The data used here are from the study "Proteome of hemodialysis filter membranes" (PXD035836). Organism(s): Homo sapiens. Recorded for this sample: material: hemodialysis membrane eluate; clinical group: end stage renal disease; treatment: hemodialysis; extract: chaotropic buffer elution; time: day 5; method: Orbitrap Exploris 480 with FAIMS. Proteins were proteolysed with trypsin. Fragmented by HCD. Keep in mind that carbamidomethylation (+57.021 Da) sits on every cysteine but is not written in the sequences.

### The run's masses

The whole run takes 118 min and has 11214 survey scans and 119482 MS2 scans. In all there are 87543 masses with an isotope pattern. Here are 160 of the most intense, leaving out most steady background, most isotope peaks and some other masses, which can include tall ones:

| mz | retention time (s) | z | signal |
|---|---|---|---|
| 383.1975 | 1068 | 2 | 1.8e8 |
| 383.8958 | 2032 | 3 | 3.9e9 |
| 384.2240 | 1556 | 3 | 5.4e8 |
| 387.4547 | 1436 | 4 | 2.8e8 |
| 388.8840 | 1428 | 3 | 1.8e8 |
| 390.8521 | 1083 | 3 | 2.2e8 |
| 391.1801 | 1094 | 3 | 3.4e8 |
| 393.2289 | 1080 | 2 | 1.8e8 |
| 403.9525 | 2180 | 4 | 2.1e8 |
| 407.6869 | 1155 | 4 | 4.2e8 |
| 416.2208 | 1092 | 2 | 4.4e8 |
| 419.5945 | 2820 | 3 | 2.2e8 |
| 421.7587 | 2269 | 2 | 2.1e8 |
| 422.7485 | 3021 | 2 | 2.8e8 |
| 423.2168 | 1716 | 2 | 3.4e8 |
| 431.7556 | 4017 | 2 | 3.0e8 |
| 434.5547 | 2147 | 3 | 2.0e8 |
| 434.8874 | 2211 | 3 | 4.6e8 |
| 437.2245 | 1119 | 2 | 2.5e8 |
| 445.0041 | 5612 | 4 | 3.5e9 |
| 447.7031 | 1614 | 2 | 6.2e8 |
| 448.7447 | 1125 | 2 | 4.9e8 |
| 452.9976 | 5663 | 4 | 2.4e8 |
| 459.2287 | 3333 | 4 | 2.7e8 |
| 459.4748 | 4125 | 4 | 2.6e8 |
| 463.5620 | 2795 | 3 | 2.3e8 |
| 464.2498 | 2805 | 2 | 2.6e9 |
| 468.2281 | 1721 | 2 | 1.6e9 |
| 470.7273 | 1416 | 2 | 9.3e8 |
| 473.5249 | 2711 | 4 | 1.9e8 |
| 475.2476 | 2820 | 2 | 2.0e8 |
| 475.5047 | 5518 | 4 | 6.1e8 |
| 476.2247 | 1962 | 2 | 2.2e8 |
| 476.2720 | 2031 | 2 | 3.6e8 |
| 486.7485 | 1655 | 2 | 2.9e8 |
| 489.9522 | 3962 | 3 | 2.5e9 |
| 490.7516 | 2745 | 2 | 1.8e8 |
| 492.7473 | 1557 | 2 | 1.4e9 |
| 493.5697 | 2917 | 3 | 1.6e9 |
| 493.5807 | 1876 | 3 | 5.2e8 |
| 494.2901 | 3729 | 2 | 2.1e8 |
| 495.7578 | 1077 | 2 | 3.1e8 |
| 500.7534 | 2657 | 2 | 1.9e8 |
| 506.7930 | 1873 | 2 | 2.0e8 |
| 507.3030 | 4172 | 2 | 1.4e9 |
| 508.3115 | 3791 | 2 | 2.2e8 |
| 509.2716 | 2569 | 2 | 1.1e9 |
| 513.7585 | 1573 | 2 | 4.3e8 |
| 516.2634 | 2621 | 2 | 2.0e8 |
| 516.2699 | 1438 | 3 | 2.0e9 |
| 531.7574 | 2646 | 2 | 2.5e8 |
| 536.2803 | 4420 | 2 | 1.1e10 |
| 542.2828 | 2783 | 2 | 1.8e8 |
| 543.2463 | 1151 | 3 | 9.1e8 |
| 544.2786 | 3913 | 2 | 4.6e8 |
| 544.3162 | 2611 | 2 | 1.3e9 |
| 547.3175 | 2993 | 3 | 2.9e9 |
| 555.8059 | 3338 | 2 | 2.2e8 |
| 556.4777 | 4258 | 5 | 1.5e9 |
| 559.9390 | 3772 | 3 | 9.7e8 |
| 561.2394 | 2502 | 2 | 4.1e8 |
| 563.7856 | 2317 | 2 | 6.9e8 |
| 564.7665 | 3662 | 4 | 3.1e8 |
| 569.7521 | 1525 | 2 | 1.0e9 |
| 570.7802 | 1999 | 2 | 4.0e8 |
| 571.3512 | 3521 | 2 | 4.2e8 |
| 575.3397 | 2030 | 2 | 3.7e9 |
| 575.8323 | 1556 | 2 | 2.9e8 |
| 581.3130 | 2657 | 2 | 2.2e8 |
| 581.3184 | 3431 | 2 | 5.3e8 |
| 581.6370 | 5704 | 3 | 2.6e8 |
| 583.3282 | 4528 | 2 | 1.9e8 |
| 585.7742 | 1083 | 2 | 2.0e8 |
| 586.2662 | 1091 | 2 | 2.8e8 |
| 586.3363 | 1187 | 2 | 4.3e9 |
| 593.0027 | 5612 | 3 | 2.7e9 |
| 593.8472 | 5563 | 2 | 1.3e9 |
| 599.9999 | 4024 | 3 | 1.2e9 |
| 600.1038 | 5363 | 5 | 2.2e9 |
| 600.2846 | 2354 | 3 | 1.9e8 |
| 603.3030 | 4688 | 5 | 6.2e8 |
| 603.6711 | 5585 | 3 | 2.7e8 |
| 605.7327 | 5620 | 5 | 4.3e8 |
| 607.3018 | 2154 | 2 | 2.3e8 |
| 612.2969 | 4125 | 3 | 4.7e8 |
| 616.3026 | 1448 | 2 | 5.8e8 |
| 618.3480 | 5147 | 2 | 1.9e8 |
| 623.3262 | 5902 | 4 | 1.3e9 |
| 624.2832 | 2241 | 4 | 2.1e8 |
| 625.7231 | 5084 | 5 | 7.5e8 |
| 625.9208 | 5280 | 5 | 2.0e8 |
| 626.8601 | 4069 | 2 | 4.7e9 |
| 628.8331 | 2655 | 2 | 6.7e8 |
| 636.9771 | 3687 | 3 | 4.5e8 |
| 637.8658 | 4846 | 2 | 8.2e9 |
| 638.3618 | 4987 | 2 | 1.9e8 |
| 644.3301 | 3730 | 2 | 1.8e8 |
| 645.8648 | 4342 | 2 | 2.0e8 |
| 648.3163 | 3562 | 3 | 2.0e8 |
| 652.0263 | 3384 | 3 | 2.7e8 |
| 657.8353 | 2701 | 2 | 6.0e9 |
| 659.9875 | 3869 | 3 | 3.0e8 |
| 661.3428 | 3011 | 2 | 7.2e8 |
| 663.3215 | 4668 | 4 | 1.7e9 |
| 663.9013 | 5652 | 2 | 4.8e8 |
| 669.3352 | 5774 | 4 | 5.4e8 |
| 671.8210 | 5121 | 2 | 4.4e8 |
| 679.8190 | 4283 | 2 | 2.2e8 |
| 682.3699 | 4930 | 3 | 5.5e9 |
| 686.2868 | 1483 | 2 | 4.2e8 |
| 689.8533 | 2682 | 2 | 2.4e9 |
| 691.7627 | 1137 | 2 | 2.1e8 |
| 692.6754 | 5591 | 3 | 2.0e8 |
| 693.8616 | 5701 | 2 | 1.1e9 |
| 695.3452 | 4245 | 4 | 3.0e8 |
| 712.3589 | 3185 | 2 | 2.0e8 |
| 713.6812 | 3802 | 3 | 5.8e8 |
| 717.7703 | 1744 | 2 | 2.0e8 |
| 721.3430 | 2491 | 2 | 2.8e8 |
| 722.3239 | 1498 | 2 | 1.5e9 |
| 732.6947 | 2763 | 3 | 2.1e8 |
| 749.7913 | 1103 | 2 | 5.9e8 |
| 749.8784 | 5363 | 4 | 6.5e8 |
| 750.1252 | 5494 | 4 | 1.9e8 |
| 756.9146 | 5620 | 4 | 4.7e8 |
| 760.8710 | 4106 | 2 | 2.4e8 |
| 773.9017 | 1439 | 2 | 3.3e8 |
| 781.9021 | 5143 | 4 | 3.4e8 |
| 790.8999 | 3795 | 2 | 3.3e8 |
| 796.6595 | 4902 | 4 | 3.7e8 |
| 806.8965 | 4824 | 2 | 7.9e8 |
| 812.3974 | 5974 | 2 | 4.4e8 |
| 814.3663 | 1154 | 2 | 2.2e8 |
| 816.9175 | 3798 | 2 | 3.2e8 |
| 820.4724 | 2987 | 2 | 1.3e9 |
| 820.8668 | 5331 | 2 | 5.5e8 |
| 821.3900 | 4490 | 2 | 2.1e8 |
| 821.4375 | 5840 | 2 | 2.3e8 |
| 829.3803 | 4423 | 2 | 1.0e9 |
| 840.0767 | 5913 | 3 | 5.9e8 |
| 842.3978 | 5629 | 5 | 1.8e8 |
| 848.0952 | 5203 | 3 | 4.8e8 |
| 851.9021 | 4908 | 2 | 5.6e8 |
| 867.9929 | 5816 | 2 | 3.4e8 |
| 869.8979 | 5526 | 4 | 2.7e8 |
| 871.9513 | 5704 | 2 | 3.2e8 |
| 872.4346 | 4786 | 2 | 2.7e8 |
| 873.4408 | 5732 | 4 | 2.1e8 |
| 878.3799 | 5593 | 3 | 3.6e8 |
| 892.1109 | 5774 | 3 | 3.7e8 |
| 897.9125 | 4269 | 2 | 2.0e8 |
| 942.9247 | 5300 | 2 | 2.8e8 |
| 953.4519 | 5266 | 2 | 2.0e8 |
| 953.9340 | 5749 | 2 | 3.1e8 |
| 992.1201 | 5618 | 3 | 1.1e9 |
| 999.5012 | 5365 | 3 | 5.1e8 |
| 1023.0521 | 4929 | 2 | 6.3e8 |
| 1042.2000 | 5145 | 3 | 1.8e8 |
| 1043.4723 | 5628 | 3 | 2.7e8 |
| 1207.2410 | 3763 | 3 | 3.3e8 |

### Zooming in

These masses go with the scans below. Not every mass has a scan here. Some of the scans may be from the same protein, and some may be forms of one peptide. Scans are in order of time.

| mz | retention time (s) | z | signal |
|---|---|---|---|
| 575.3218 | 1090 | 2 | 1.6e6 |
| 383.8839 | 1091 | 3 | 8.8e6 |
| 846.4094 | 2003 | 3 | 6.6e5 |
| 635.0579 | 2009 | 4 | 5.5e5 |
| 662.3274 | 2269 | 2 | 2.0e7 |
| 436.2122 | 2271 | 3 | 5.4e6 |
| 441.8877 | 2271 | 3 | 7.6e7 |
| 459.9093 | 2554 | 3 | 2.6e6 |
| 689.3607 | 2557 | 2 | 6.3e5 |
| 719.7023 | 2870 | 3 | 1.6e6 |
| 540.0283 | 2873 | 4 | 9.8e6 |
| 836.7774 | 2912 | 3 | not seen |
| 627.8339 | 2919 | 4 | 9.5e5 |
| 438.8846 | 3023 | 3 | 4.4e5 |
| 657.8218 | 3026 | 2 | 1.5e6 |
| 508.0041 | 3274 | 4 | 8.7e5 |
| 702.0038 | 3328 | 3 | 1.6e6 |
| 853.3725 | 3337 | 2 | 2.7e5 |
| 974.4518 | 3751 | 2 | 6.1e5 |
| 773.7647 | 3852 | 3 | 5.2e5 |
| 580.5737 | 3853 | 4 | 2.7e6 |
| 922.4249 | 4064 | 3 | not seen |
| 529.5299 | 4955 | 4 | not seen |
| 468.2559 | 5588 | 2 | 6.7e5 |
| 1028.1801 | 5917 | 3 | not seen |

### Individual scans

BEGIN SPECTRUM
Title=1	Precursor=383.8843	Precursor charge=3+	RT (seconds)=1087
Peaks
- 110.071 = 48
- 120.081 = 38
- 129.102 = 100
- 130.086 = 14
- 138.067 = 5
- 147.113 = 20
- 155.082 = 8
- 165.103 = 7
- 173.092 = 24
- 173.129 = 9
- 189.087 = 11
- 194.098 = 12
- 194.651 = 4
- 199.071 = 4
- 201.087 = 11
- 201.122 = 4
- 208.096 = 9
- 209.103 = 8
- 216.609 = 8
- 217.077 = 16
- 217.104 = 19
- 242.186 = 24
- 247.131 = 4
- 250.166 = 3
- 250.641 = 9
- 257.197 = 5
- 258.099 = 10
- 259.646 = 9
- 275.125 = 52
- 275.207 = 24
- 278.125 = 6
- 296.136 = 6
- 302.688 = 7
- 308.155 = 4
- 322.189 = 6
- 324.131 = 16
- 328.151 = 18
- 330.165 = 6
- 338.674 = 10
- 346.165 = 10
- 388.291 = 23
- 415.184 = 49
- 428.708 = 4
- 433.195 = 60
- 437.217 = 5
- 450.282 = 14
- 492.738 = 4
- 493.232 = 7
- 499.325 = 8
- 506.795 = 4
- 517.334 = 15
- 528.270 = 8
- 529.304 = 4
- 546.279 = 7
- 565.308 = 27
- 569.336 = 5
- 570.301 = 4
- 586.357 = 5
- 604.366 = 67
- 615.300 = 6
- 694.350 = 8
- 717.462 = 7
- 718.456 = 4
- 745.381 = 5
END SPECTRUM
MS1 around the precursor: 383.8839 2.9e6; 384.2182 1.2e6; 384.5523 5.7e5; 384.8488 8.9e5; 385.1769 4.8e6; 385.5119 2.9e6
Best candidate: HHASISELKK (99%)
Explained peaks:
147.113	y1
275.207	y2
388.291	y3
194.651	y3++
517.334	y4
604.366	y5
302.688	y5++
717.462	y6
506.795	y9++
275.125	b2
138.067	b2++
346.165	b3
433.195	b4
217.104	b4++
546.279	b5
129.102	y1-H2O
130.086	y1-NH3
257.197	y2-H2O
499.325	y4-H2O
250.166	y4-H2O++
586.357	y5-H2O
328.151	b3-H2O
415.184	b4-H2O
208.096	b4-H2O++
528.270	b5-H2O
615.300	b6-H2O
308.155	b6-H2O++
247.131	a2
173.129	int SI-CO
201.122	int SI
209.103	int HA
242.186	int LK
278.125	int HAS-H2O
296.136	int HAS
330.165	int ISE
110.071	imm. H

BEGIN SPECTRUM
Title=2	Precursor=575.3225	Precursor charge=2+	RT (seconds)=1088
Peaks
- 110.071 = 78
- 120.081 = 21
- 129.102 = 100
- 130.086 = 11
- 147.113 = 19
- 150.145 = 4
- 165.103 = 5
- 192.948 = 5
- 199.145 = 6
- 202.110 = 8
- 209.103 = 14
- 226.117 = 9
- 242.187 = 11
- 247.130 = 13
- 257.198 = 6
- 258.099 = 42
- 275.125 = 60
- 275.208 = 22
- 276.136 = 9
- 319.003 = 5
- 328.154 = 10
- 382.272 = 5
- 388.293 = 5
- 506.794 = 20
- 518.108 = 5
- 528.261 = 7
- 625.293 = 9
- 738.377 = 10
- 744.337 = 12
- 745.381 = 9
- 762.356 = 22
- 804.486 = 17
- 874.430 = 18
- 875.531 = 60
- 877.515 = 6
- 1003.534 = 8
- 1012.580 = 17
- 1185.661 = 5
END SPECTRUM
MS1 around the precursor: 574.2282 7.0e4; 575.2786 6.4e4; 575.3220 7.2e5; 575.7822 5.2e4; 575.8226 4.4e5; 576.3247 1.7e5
The same neutral mass as scan 1, in a different charge state and at about the same time. Shared peaks include that scan's b2, y1, y2, y3 and y9++.
Best candidate: HHASISELKK (99%)
Explained peaks:
147.113	y1
275.208	y2
388.293	y3
804.486	y7
1012.580	y9
506.794	y9++
275.125	b2
762.356	b7
1003.534	b9
129.102	y1-H2O
130.086	y1-NH3
257.198	y2-H2O
328.154	b3-H2O
744.337	b7-H2O
247.130	a2
209.103	int HA
242.187	int LK
110.071	imm. H

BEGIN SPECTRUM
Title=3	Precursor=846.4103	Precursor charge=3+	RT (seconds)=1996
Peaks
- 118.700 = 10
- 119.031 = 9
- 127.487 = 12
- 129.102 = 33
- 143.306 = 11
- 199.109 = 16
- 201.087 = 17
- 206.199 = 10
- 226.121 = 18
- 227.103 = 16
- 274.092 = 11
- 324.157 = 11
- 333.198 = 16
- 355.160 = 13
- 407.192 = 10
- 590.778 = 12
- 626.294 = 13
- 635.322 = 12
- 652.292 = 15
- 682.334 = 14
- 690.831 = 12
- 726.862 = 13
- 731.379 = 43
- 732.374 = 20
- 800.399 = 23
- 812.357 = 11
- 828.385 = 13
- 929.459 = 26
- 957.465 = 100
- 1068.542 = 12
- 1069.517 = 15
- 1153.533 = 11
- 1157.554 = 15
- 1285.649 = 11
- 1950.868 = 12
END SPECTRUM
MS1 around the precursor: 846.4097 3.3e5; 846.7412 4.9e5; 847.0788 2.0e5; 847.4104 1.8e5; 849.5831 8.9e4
Best candidate: AEVKKEDEPPEQAEPEPTEAWK (90%)
Explained peaks:
333.198	y2
731.379	y6
957.465	y8
1157.554	y10
201.087	b2
800.399	b7
929.459	b8
690.831	b12++
129.102	y1-H2O
682.334	b12-NH3++
199.109	int PT
227.103	int EP
324.157	int EPP
355.160	int PEQ
652.292	int PPEQAE

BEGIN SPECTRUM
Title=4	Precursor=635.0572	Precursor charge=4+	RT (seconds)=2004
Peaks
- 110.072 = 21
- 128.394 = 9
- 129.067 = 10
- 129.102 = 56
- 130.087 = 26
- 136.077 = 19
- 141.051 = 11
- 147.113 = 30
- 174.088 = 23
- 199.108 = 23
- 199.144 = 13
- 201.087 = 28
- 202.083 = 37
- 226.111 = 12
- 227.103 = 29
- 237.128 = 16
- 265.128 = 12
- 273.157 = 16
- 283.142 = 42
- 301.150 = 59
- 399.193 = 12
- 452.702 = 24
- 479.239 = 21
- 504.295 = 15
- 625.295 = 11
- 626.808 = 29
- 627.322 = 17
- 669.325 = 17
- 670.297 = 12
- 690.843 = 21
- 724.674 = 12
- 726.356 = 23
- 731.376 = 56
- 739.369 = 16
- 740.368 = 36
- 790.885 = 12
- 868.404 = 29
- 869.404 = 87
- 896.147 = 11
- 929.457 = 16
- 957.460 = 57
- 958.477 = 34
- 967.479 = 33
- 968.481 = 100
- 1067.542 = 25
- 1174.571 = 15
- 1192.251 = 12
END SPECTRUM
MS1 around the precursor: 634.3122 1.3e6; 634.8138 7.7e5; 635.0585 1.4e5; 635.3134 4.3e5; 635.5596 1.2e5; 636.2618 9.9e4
Same neutral mass as scan 3, at another charge and at about the same time. Shared peaks include that scan's b2, b8, b12++, y6 and y8.
Best candidate: AEVKKEDEPPEQAEPEPTEAWK (90%)
Explained peaks:
147.113	y1
731.376	y6
957.460	y8
479.239	y8++
869.404	y15++
201.087	b2
929.457	b8
626.808	b11++
690.843	b12++
726.356	b13++
790.885	b14++
129.102	y1-H2O
130.087	y1-NH3

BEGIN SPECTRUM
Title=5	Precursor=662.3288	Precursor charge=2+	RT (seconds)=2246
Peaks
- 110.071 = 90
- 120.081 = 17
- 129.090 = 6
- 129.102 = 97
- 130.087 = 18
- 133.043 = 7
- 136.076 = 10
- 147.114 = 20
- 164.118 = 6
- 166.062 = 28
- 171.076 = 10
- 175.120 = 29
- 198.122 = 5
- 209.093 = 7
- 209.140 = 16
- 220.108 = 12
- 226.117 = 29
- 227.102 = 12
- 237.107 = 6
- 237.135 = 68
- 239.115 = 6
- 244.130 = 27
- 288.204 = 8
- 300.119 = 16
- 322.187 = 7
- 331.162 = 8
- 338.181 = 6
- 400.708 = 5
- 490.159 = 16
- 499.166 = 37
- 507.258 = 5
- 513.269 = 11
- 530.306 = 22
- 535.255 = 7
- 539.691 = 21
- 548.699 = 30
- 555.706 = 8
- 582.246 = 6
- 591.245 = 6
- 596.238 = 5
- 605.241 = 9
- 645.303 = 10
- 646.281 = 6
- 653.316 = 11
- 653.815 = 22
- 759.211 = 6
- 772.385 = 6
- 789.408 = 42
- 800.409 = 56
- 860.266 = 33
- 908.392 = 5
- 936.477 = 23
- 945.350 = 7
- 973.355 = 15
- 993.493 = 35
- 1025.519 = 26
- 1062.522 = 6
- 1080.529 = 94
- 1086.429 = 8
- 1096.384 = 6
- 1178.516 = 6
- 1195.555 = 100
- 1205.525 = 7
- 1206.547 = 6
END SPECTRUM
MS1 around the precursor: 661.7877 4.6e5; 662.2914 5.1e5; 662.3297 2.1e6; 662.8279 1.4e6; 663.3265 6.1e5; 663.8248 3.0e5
Best candidate: KDSGFQMNQLR (99%)
Explained peaks:
175.120	y1
288.204	y2
530.306	y4
789.408	y6
936.477	y7
993.493	y8
1080.529	y9
1195.555	y10
244.130	b2
331.162	b3
535.255	b5
908.392	b8
772.385	y6-NH3
1062.522	y9-H2O
226.117	b2-H2O
227.102	b2-NH3
645.303	b6-H2O
646.281	b6-NH3
507.258	a5
653.815	p-NH3++
120.081	imm. F

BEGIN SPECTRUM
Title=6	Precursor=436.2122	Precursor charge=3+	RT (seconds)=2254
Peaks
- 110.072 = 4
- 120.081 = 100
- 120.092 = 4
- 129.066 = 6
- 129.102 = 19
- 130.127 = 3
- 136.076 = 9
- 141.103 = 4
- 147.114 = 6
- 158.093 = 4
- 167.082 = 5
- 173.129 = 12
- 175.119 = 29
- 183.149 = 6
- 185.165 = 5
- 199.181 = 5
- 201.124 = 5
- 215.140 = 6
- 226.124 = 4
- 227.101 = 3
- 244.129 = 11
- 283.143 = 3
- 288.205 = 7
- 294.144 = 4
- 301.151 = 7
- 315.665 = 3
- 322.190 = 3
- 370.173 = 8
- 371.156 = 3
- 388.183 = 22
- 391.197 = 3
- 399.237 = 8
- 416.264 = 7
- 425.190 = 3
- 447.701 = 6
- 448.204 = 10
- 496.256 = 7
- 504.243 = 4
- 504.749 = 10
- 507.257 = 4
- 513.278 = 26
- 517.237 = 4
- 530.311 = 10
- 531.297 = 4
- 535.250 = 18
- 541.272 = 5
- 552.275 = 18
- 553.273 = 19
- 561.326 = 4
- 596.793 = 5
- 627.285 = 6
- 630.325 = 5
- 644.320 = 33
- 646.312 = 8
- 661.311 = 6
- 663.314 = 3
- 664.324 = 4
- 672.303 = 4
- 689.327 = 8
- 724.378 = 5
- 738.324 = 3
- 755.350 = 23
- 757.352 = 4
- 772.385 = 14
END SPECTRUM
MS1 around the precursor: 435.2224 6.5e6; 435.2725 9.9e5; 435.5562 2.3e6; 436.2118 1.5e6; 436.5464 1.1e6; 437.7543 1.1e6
Best candidate: no reliable match

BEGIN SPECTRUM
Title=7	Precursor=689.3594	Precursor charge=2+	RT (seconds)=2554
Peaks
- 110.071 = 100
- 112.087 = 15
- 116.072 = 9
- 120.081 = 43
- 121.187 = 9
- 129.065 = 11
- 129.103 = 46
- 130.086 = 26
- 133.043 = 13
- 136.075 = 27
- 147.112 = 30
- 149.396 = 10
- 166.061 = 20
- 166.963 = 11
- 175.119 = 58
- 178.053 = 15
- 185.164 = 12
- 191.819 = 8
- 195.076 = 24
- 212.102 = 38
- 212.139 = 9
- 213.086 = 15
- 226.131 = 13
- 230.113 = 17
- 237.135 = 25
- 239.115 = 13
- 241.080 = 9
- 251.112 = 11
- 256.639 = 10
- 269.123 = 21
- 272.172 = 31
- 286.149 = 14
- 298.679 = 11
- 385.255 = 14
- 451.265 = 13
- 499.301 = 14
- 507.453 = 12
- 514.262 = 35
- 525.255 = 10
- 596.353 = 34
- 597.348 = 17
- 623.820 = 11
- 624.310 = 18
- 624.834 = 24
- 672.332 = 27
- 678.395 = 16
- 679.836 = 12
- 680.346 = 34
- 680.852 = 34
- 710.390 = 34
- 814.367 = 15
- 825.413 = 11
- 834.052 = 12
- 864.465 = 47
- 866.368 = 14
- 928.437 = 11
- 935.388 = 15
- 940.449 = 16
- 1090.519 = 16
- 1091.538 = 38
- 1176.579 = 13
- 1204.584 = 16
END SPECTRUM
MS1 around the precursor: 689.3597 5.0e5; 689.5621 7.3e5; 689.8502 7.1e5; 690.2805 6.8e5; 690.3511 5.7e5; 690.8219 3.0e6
Best candidate: ERLDGENIYIR (99%)
Explained peaks:
175.119	y1
451.265	y3
678.395	y5
864.465	y7
624.834	y10++
286.149	b2
514.262	b4
814.367	b7
1090.519	b9
269.123	b2-NH3
680.346	p-H2O++
680.852	p-NH3++
112.087	imm. R-NH3
136.075	imm. Y

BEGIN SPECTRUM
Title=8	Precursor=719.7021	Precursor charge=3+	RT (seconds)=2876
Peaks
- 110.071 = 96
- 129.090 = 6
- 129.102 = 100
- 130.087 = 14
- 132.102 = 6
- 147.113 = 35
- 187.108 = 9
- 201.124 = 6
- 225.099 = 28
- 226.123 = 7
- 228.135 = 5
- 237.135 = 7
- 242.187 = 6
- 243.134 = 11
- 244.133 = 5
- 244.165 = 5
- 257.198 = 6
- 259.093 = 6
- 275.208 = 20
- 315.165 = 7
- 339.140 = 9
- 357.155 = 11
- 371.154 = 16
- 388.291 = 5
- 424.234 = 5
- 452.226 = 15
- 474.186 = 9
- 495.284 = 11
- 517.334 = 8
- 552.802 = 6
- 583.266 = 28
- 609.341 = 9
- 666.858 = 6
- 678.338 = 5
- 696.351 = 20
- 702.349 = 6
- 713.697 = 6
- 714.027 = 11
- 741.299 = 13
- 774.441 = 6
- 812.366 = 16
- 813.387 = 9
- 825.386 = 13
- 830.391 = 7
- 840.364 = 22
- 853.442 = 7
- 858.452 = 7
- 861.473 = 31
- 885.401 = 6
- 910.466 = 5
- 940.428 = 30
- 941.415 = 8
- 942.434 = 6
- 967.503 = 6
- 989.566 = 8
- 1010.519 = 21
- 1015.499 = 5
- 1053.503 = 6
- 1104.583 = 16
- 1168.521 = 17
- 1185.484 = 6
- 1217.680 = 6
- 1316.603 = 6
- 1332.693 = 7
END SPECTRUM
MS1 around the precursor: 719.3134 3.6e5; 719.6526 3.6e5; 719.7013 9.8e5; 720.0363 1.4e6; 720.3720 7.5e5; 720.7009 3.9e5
Best candidate: HSNLMLEDLDKSQEEIKK (99%)
Explained peaks:
147.113	y1
275.208	y2
388.291	y3
517.334	y4
774.441	y6
861.473	y7
989.566	y8
495.284	y8++
1104.583	y9
552.802	y9++
1217.680	y10
609.341	y10++
1332.693	y11
666.858	y11++
853.442	y14++
1010.519	y17++
225.099	b2
339.140	b3
452.226	b4
583.266	b5
696.351	b6
825.386	b7
940.428	b8
1053.503	b9
1168.521	b10
885.401	b15++
129.102	y1-H2O
130.087	y1-NH3
257.198	y2-H2O
678.338	b6-H2O
812.366	b14-NH3++
713.697	p-H2O+++
714.027	p-NH3+++
228.135	int NL
242.187	int IK
243.134	int LE
259.093	int EE
315.165	int SNL
474.186	int SQEE
110.071	imm. H

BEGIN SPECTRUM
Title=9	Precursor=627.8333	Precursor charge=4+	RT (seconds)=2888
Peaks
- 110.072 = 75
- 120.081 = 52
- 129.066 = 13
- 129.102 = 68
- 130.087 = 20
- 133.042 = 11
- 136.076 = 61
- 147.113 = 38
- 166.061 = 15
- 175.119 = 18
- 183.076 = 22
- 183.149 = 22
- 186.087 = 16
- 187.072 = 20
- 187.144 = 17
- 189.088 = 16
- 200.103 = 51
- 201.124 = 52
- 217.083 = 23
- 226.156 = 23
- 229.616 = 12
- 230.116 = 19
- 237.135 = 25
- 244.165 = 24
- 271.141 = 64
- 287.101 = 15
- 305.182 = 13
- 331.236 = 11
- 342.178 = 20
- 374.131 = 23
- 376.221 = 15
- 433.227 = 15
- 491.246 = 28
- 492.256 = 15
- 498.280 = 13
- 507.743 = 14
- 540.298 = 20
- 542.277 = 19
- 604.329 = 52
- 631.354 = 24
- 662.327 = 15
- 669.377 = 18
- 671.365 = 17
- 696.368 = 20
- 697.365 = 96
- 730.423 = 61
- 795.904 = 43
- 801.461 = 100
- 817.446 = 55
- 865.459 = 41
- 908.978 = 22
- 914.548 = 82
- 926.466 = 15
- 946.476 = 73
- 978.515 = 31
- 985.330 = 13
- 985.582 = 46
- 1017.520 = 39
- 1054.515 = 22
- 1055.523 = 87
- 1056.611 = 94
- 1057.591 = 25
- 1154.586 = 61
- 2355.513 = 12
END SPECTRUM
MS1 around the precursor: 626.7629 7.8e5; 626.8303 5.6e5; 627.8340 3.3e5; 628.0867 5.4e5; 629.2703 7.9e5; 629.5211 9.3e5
Best candidate: SPRPTSAPAITQGQVAEGGVLDASAK (90%)
Explained peaks:
147.113	y1
305.182	y3
376.221	y4
491.246	y5
604.329	y6
817.446	y9
946.476	y10
1017.520	y11
697.365	b7
865.459	b9
433.227	b9++
540.298	b11++
129.102	y1-H2O
130.087	y1-NH3
201.124	y2-NH3
230.116	int ASA
Another precursor seems to contribute: AQAALAVNISAAR/2 at m/z 628.36, with y1 175.119, b2 200.103, b3 271.141, b4 342.178, y6 631.354, y7 730.423, y8 801.461, y9 914.548, y10 985.582, y11 1056.611

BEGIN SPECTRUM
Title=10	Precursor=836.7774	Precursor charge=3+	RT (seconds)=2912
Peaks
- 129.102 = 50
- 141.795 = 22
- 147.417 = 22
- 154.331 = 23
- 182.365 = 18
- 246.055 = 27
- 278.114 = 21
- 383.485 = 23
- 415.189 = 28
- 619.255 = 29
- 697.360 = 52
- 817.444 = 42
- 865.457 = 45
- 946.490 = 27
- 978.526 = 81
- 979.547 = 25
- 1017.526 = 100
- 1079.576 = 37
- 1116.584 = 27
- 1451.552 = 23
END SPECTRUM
Same neutral mass as scan 9, in a different charge state and at about the same time. Recurring here: scan 9's b7, b9, y9, y10 and y11.
Best candidate: SPRPTSAPAITQGQVAEGGVLDASAK (90%)
Explained peaks:
817.444	y9
946.490	y10
1017.526	y11
1116.584	y12
697.360	b7
865.457	b9
978.526	b10
1079.576	b11
129.102	y1-H2O

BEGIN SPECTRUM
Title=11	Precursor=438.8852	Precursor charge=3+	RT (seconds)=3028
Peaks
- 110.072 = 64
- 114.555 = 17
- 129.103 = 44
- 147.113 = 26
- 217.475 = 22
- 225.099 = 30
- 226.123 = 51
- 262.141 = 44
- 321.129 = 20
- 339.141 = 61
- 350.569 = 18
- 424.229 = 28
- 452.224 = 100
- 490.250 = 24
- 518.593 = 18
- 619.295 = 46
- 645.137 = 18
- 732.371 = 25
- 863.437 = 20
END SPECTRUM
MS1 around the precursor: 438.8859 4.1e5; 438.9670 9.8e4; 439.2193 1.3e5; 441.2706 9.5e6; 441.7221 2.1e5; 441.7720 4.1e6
Compared with scan 8, this peptide measures about 842.45 Da lighter. Shared peaks include scan 8's b2, b3, b4 and y1. Shifted by that mass: scan 8's y11 to 490.250 (y4 here).
Best candidate: HSNLMLEDLDK (99%)
Explained peaks:
147.113	y1
262.141	y2
490.250	y4
619.295	y5
732.371	y6
225.099	b2
339.141	b3
452.224	b4
129.103	y1-H2O
321.129	b3-H2O
424.229	a4
110.072	imm. H

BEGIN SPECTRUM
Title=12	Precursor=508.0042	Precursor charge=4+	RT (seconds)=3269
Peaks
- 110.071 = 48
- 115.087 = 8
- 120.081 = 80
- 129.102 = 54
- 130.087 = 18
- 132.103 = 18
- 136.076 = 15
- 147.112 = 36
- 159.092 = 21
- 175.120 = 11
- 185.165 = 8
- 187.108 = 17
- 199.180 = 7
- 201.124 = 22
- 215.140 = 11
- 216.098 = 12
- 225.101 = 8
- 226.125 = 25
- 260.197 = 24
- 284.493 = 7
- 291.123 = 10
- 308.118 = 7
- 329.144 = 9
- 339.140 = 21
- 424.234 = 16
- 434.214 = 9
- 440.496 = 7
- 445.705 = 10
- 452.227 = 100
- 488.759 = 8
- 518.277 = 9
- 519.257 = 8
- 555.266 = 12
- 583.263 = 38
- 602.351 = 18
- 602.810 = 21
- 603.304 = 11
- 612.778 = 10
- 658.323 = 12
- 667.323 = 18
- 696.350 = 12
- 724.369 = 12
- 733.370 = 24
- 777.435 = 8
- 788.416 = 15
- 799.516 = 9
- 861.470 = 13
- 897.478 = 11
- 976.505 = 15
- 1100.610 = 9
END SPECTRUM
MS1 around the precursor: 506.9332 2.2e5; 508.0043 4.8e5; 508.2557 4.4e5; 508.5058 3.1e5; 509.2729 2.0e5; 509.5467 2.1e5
Relative to scan 8, this peptide measures about 128.10 Da lighter. The peaks in common include scan 8's b2, b3, b4, b5, b6 and y1. Moved by the same mass, divided by the ion's charge: that scan's y3 to 260.197 (y2 here), y7 to 733.370 (y6 here), y8 to 861.470 (y7 here), y9 to 976.505 (y8 here), y9++ to 488.759 (y8++ here).
Best candidate: HSNLMLEDLDKSQEEIK (99%)
Explained peaks:
147.112	y1
260.197	y2
518.277	y4
733.370	y6
861.470	y7
976.505	y8
488.759	y8++
602.810	y10++
667.323	y11++
225.101	b2
339.140	b3
452.227	b4
583.263	b5
696.350	b6
129.102	y1-H2O
130.087	y1-NH3
658.323	y11-H2O++
434.214	b4-H2O
424.234	a4
216.098	int SQ
110.071	imm. H

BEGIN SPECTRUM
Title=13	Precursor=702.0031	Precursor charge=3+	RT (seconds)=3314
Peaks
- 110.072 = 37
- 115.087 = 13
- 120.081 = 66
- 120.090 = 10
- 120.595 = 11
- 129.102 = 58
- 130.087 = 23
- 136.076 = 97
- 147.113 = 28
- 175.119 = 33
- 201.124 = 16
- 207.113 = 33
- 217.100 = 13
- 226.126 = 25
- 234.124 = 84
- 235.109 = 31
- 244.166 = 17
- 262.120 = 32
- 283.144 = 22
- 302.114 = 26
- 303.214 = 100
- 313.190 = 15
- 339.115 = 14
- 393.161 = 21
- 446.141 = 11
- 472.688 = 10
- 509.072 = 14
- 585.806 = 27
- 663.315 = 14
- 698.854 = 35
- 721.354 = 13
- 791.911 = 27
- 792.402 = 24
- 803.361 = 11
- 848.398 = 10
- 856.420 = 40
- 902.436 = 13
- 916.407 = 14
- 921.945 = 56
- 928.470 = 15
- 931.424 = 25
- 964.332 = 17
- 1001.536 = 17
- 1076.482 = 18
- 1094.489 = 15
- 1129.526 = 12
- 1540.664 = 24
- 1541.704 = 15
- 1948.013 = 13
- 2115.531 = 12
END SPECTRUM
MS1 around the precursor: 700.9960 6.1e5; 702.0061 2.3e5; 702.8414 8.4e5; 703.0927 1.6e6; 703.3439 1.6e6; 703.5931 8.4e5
Best candidate: NFMESVPEPRPSEWDKR (90%)
Explained peaks:
175.119	y1
303.214	y2
585.806	y9++
698.854	y11++
791.911	y13++
856.420	y14++
921.945	y15++
262.120	b2
393.161	b3
234.124	a2
302.114	int WD
120.081	imm. F

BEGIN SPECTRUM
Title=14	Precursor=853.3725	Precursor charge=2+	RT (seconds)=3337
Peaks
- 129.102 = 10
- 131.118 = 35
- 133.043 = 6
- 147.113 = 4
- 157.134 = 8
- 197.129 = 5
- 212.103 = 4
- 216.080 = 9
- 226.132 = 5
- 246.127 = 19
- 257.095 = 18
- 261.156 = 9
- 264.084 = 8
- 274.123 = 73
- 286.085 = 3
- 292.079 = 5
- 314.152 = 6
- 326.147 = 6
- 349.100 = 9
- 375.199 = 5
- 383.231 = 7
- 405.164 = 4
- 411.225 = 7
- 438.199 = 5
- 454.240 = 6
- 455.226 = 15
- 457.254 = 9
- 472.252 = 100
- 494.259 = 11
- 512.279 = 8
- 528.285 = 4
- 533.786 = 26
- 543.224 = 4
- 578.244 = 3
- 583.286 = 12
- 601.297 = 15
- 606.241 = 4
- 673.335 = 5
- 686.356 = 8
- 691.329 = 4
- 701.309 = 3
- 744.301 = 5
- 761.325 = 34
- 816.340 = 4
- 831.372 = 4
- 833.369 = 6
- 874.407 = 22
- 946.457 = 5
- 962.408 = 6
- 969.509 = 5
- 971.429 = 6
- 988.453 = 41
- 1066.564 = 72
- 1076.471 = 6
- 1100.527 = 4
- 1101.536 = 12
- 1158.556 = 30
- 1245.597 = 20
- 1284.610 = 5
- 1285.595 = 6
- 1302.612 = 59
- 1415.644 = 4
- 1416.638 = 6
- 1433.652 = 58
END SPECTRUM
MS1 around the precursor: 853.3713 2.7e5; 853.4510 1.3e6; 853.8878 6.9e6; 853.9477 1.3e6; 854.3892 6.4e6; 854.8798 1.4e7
Best candidate: none found

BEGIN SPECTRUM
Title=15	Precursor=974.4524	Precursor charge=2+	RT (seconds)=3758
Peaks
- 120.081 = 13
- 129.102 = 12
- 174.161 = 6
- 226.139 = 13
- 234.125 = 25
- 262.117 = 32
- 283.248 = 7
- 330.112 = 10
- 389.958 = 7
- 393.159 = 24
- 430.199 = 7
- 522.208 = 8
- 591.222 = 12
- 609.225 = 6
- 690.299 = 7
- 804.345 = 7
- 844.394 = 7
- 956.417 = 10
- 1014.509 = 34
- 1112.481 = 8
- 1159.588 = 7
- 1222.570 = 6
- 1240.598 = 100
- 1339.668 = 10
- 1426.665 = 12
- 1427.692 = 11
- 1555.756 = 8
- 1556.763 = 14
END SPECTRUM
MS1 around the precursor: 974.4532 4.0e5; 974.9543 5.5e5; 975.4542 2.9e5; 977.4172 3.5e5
Best candidate: NFMESVPEPRPSEWDK (90%)
Explained peaks:
1014.509	y8
1240.598	y10
1339.668	y11
1555.756	y13
262.117	b2
393.159	b3
522.208	b4
609.225	b5
129.102	y1-H2O
1222.570	y10-H2O
591.222	b5-H2O
690.299	b6-H2O
234.125	a2
120.081	imm. F
1556.763	y13 iso1

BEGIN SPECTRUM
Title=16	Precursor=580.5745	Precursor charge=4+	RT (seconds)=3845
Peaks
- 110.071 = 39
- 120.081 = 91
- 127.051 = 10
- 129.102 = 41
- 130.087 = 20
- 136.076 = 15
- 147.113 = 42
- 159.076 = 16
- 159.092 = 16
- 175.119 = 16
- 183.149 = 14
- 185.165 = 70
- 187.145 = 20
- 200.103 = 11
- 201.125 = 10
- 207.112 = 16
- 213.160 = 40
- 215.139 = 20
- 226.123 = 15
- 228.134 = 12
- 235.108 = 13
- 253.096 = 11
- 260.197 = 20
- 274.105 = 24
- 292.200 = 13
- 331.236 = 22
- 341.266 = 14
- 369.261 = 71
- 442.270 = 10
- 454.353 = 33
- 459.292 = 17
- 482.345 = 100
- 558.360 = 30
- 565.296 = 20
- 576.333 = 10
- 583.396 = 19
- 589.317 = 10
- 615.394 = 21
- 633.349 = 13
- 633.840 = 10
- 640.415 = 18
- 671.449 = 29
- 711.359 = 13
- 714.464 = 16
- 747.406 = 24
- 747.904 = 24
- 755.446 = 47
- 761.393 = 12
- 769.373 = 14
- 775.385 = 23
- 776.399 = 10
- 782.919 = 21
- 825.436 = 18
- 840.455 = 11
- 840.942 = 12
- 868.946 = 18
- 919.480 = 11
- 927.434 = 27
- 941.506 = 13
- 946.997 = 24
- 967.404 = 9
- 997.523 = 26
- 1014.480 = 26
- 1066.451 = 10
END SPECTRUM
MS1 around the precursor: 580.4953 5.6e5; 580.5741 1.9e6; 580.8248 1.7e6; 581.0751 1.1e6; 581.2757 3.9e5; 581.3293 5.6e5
Best candidate: RIVITGDADIDHDQVLVQAIK (99%)
Explained peaks:
147.113	y1
260.197	y2
331.236	y3
459.292	y4
558.360	y5
671.449	y6
633.349	y11++
747.406	y13++
782.919	y14++
868.946	y16++
919.480	y17++
369.261	b3
482.345	b4
583.396	b5
292.200	b5++
640.415	b6
755.446	b7
941.506	b9
711.359	b13++
775.385	b14++
129.102	y1-H2O
130.087	y1-NH3
442.270	y4-NH3
341.266	a3
454.353	a4
159.076	int TG
185.165	int IV-CO
187.145	int IT-CO
200.103	int QA
213.160	int IV
215.139	int IT
228.134	int QV
274.105	int TGD
110.071	imm. H
747.904	y13++ iso1

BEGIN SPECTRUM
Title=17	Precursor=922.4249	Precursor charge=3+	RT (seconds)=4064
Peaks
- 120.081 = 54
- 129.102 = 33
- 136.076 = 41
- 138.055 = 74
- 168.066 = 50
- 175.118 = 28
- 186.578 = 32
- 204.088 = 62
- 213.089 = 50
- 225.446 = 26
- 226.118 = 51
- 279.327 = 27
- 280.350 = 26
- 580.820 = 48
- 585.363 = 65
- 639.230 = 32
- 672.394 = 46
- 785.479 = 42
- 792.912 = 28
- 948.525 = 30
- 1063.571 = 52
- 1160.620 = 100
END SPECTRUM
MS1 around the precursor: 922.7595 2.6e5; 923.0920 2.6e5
Best candidate: MDETGMVHCDTAVGTPDYISPEVLK (90%)
Explained peaks:
585.363	y5
672.394	y6
785.479	y7
1063.571	y9
1160.620	y10
580.820	y10++
639.230	b11++
129.102	y1-H2O
213.089	int PD
136.076	imm. Y

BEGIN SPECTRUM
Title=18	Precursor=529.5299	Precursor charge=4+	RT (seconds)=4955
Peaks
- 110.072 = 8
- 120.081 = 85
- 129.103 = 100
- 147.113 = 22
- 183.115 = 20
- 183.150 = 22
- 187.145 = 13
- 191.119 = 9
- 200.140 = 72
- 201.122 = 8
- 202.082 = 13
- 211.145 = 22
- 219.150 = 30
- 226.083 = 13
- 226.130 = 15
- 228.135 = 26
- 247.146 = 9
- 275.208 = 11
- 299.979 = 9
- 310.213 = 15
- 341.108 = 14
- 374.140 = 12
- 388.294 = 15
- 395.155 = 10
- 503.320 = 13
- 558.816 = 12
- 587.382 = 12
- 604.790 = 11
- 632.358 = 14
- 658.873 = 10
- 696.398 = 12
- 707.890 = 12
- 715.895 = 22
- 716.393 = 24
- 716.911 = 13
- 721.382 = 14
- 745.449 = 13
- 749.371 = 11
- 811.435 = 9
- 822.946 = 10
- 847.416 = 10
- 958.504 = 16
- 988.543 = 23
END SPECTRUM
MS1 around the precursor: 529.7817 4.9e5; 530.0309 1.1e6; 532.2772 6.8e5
Best candidate: NLENDVNSLKDQLEDLKK (99%)
Explained peaks:
147.113	y1
275.208	y2
388.294	y3
503.320	y4
632.358	y5
745.449	y6
988.543	y8
558.816	y9++
658.873	y11++
715.895	y12++
822.946	y14++
228.135	b2
129.103	y1-H2O
200.140	a2
716.393	y12++ iso1

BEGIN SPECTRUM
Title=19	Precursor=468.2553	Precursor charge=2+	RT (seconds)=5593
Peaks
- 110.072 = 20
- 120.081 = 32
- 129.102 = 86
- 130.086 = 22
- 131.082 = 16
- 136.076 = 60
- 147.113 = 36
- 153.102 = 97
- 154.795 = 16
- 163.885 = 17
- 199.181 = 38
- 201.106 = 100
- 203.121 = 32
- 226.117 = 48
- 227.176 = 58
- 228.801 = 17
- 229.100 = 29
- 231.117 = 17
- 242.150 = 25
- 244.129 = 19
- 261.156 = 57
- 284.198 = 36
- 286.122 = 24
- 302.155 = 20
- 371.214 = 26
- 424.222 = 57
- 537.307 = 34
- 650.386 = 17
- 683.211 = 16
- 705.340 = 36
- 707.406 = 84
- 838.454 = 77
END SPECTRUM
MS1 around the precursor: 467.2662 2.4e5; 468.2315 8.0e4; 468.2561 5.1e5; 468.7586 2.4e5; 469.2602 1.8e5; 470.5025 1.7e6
Best candidate: PMGLLYNK (99%)
Explained peaks:
147.113	y1
261.156	y2
424.222	y3
537.307	y4
650.386	y5
707.406	y6
838.454	y7
229.100	b2
286.122	b3
129.102	y1-H2O
130.086	y1-NH3
244.129	y2-NH3
201.106	a2
199.181	int LL-CO
227.176	int LL
284.198	int GLL
302.155	int MGL
136.076	imm. Y

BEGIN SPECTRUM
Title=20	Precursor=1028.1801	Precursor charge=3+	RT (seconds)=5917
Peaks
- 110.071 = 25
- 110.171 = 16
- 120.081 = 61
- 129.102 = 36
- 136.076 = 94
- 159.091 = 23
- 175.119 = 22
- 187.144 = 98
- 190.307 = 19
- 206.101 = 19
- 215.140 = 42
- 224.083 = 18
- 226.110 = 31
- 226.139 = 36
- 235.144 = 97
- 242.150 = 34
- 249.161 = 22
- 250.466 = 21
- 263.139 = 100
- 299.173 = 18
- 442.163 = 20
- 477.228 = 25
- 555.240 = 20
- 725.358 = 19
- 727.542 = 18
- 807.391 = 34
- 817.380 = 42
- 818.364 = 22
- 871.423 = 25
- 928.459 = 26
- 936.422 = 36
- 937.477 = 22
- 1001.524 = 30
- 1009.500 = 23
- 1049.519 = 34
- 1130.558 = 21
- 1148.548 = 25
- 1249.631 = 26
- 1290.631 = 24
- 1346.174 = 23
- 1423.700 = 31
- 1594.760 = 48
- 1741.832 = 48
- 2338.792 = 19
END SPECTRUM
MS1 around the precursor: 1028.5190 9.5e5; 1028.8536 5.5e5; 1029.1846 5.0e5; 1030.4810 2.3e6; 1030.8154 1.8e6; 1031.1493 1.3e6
Best candidate: VYLQGLIDCYLFGNSSTVLEDSKSNEK selected as M+3 (90%)
Explained peaks:
477.228	y4
807.391	y7
936.422	y8
1049.519	y9
1249.631	y11
1423.700	y13
1594.760	y15
1741.832	y16
871.423	y16++
1009.500	y18++
263.139	b2
129.102	y1-H2O
1130.558	y10-H2O
235.144	a2
242.150	int LQ
299.173	int LQG
120.081	imm. F
136.076	imm. Y

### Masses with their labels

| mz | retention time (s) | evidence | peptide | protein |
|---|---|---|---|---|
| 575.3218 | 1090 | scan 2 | HHASISELKK | EPB41 |
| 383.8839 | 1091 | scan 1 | HHASISELKK | EPB41 |
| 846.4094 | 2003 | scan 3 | AEVKKEDEPPEQAEPEPTEAWK | EPB41 |
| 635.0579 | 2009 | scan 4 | AEVKKEDEPPEQAEPEPTEAWK | EPB41 |
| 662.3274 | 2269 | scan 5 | KDSGFQMNQLR | TF |
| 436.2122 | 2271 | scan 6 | no label | - |
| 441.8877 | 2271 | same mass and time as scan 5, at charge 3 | KDSGFQMNQLR | TF |
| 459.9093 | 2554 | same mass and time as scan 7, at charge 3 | ERLDGENIYIR | EPB41 |
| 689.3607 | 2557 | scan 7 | ERLDGENIYIR | EPB41 |
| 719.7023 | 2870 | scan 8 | HSNLMLEDLDKSQEEIKK | EPB41 |
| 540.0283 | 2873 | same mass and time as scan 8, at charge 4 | HSNLMLEDLDKSQEEIKK | EPB41 |
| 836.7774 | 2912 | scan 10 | SPRPTSAPAITQGQVAEGGVLDASAK | EPB41 |
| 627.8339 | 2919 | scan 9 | SPRPTSAPAITQGQVAEGGVLDASAK | EPB41 |
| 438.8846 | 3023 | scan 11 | HSNLMLEDLDK | EPB41 |
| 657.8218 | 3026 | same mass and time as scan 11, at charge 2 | HSNLMLEDLDK | EPB41 |
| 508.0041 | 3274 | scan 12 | HSNLMLEDLDKSQEEIK | EPB41 |
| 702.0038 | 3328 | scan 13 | NFMESVPEPRPSEWDKR | EPB41 |
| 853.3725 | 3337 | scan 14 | no label | - |
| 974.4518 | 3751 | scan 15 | NFMESVPEPRPSEWDK | EPB41 |
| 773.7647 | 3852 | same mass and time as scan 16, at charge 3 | RIVITGDADIDHDQVLVQAIK | EPB41 |
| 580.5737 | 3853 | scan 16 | RIVITGDADIDHDQVLVQAIK | EPB41 |
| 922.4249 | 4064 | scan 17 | MDETGMVHCDTAVGTPDYISPEVLK | ROCK2 |
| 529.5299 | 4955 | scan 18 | NLENDVNSLKDQLEDLKK | ROCK2 |
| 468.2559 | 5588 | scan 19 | PMGLLYNK | TF |
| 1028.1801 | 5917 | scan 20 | VYLQGLIDCYLFGNSSTVLEDSKSNEK selected as M+3 | SAA4 |

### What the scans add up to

- Scans 1, 2, 3, 4, 7, 8, 9, 10, 11, 12, 13, 15 and 16: 10 peptides of Protein 4.1 (EPB41, P11171). These scans cover residues 555-580, 594-615, 652-707 and 819-839 of its 864 residues.
- Scans 5 and 19: 2 peptides of Serotransferrin (TF, P02787). These scans cover residues 122-132 and 482-489 of its 698 residues.
- Scans 17 and 18: 2 peptides of Rho-associated protein kinase 2 (ROCK2, O75116). These scans cover residues 239-263 and 528-545 of its 1388 residues.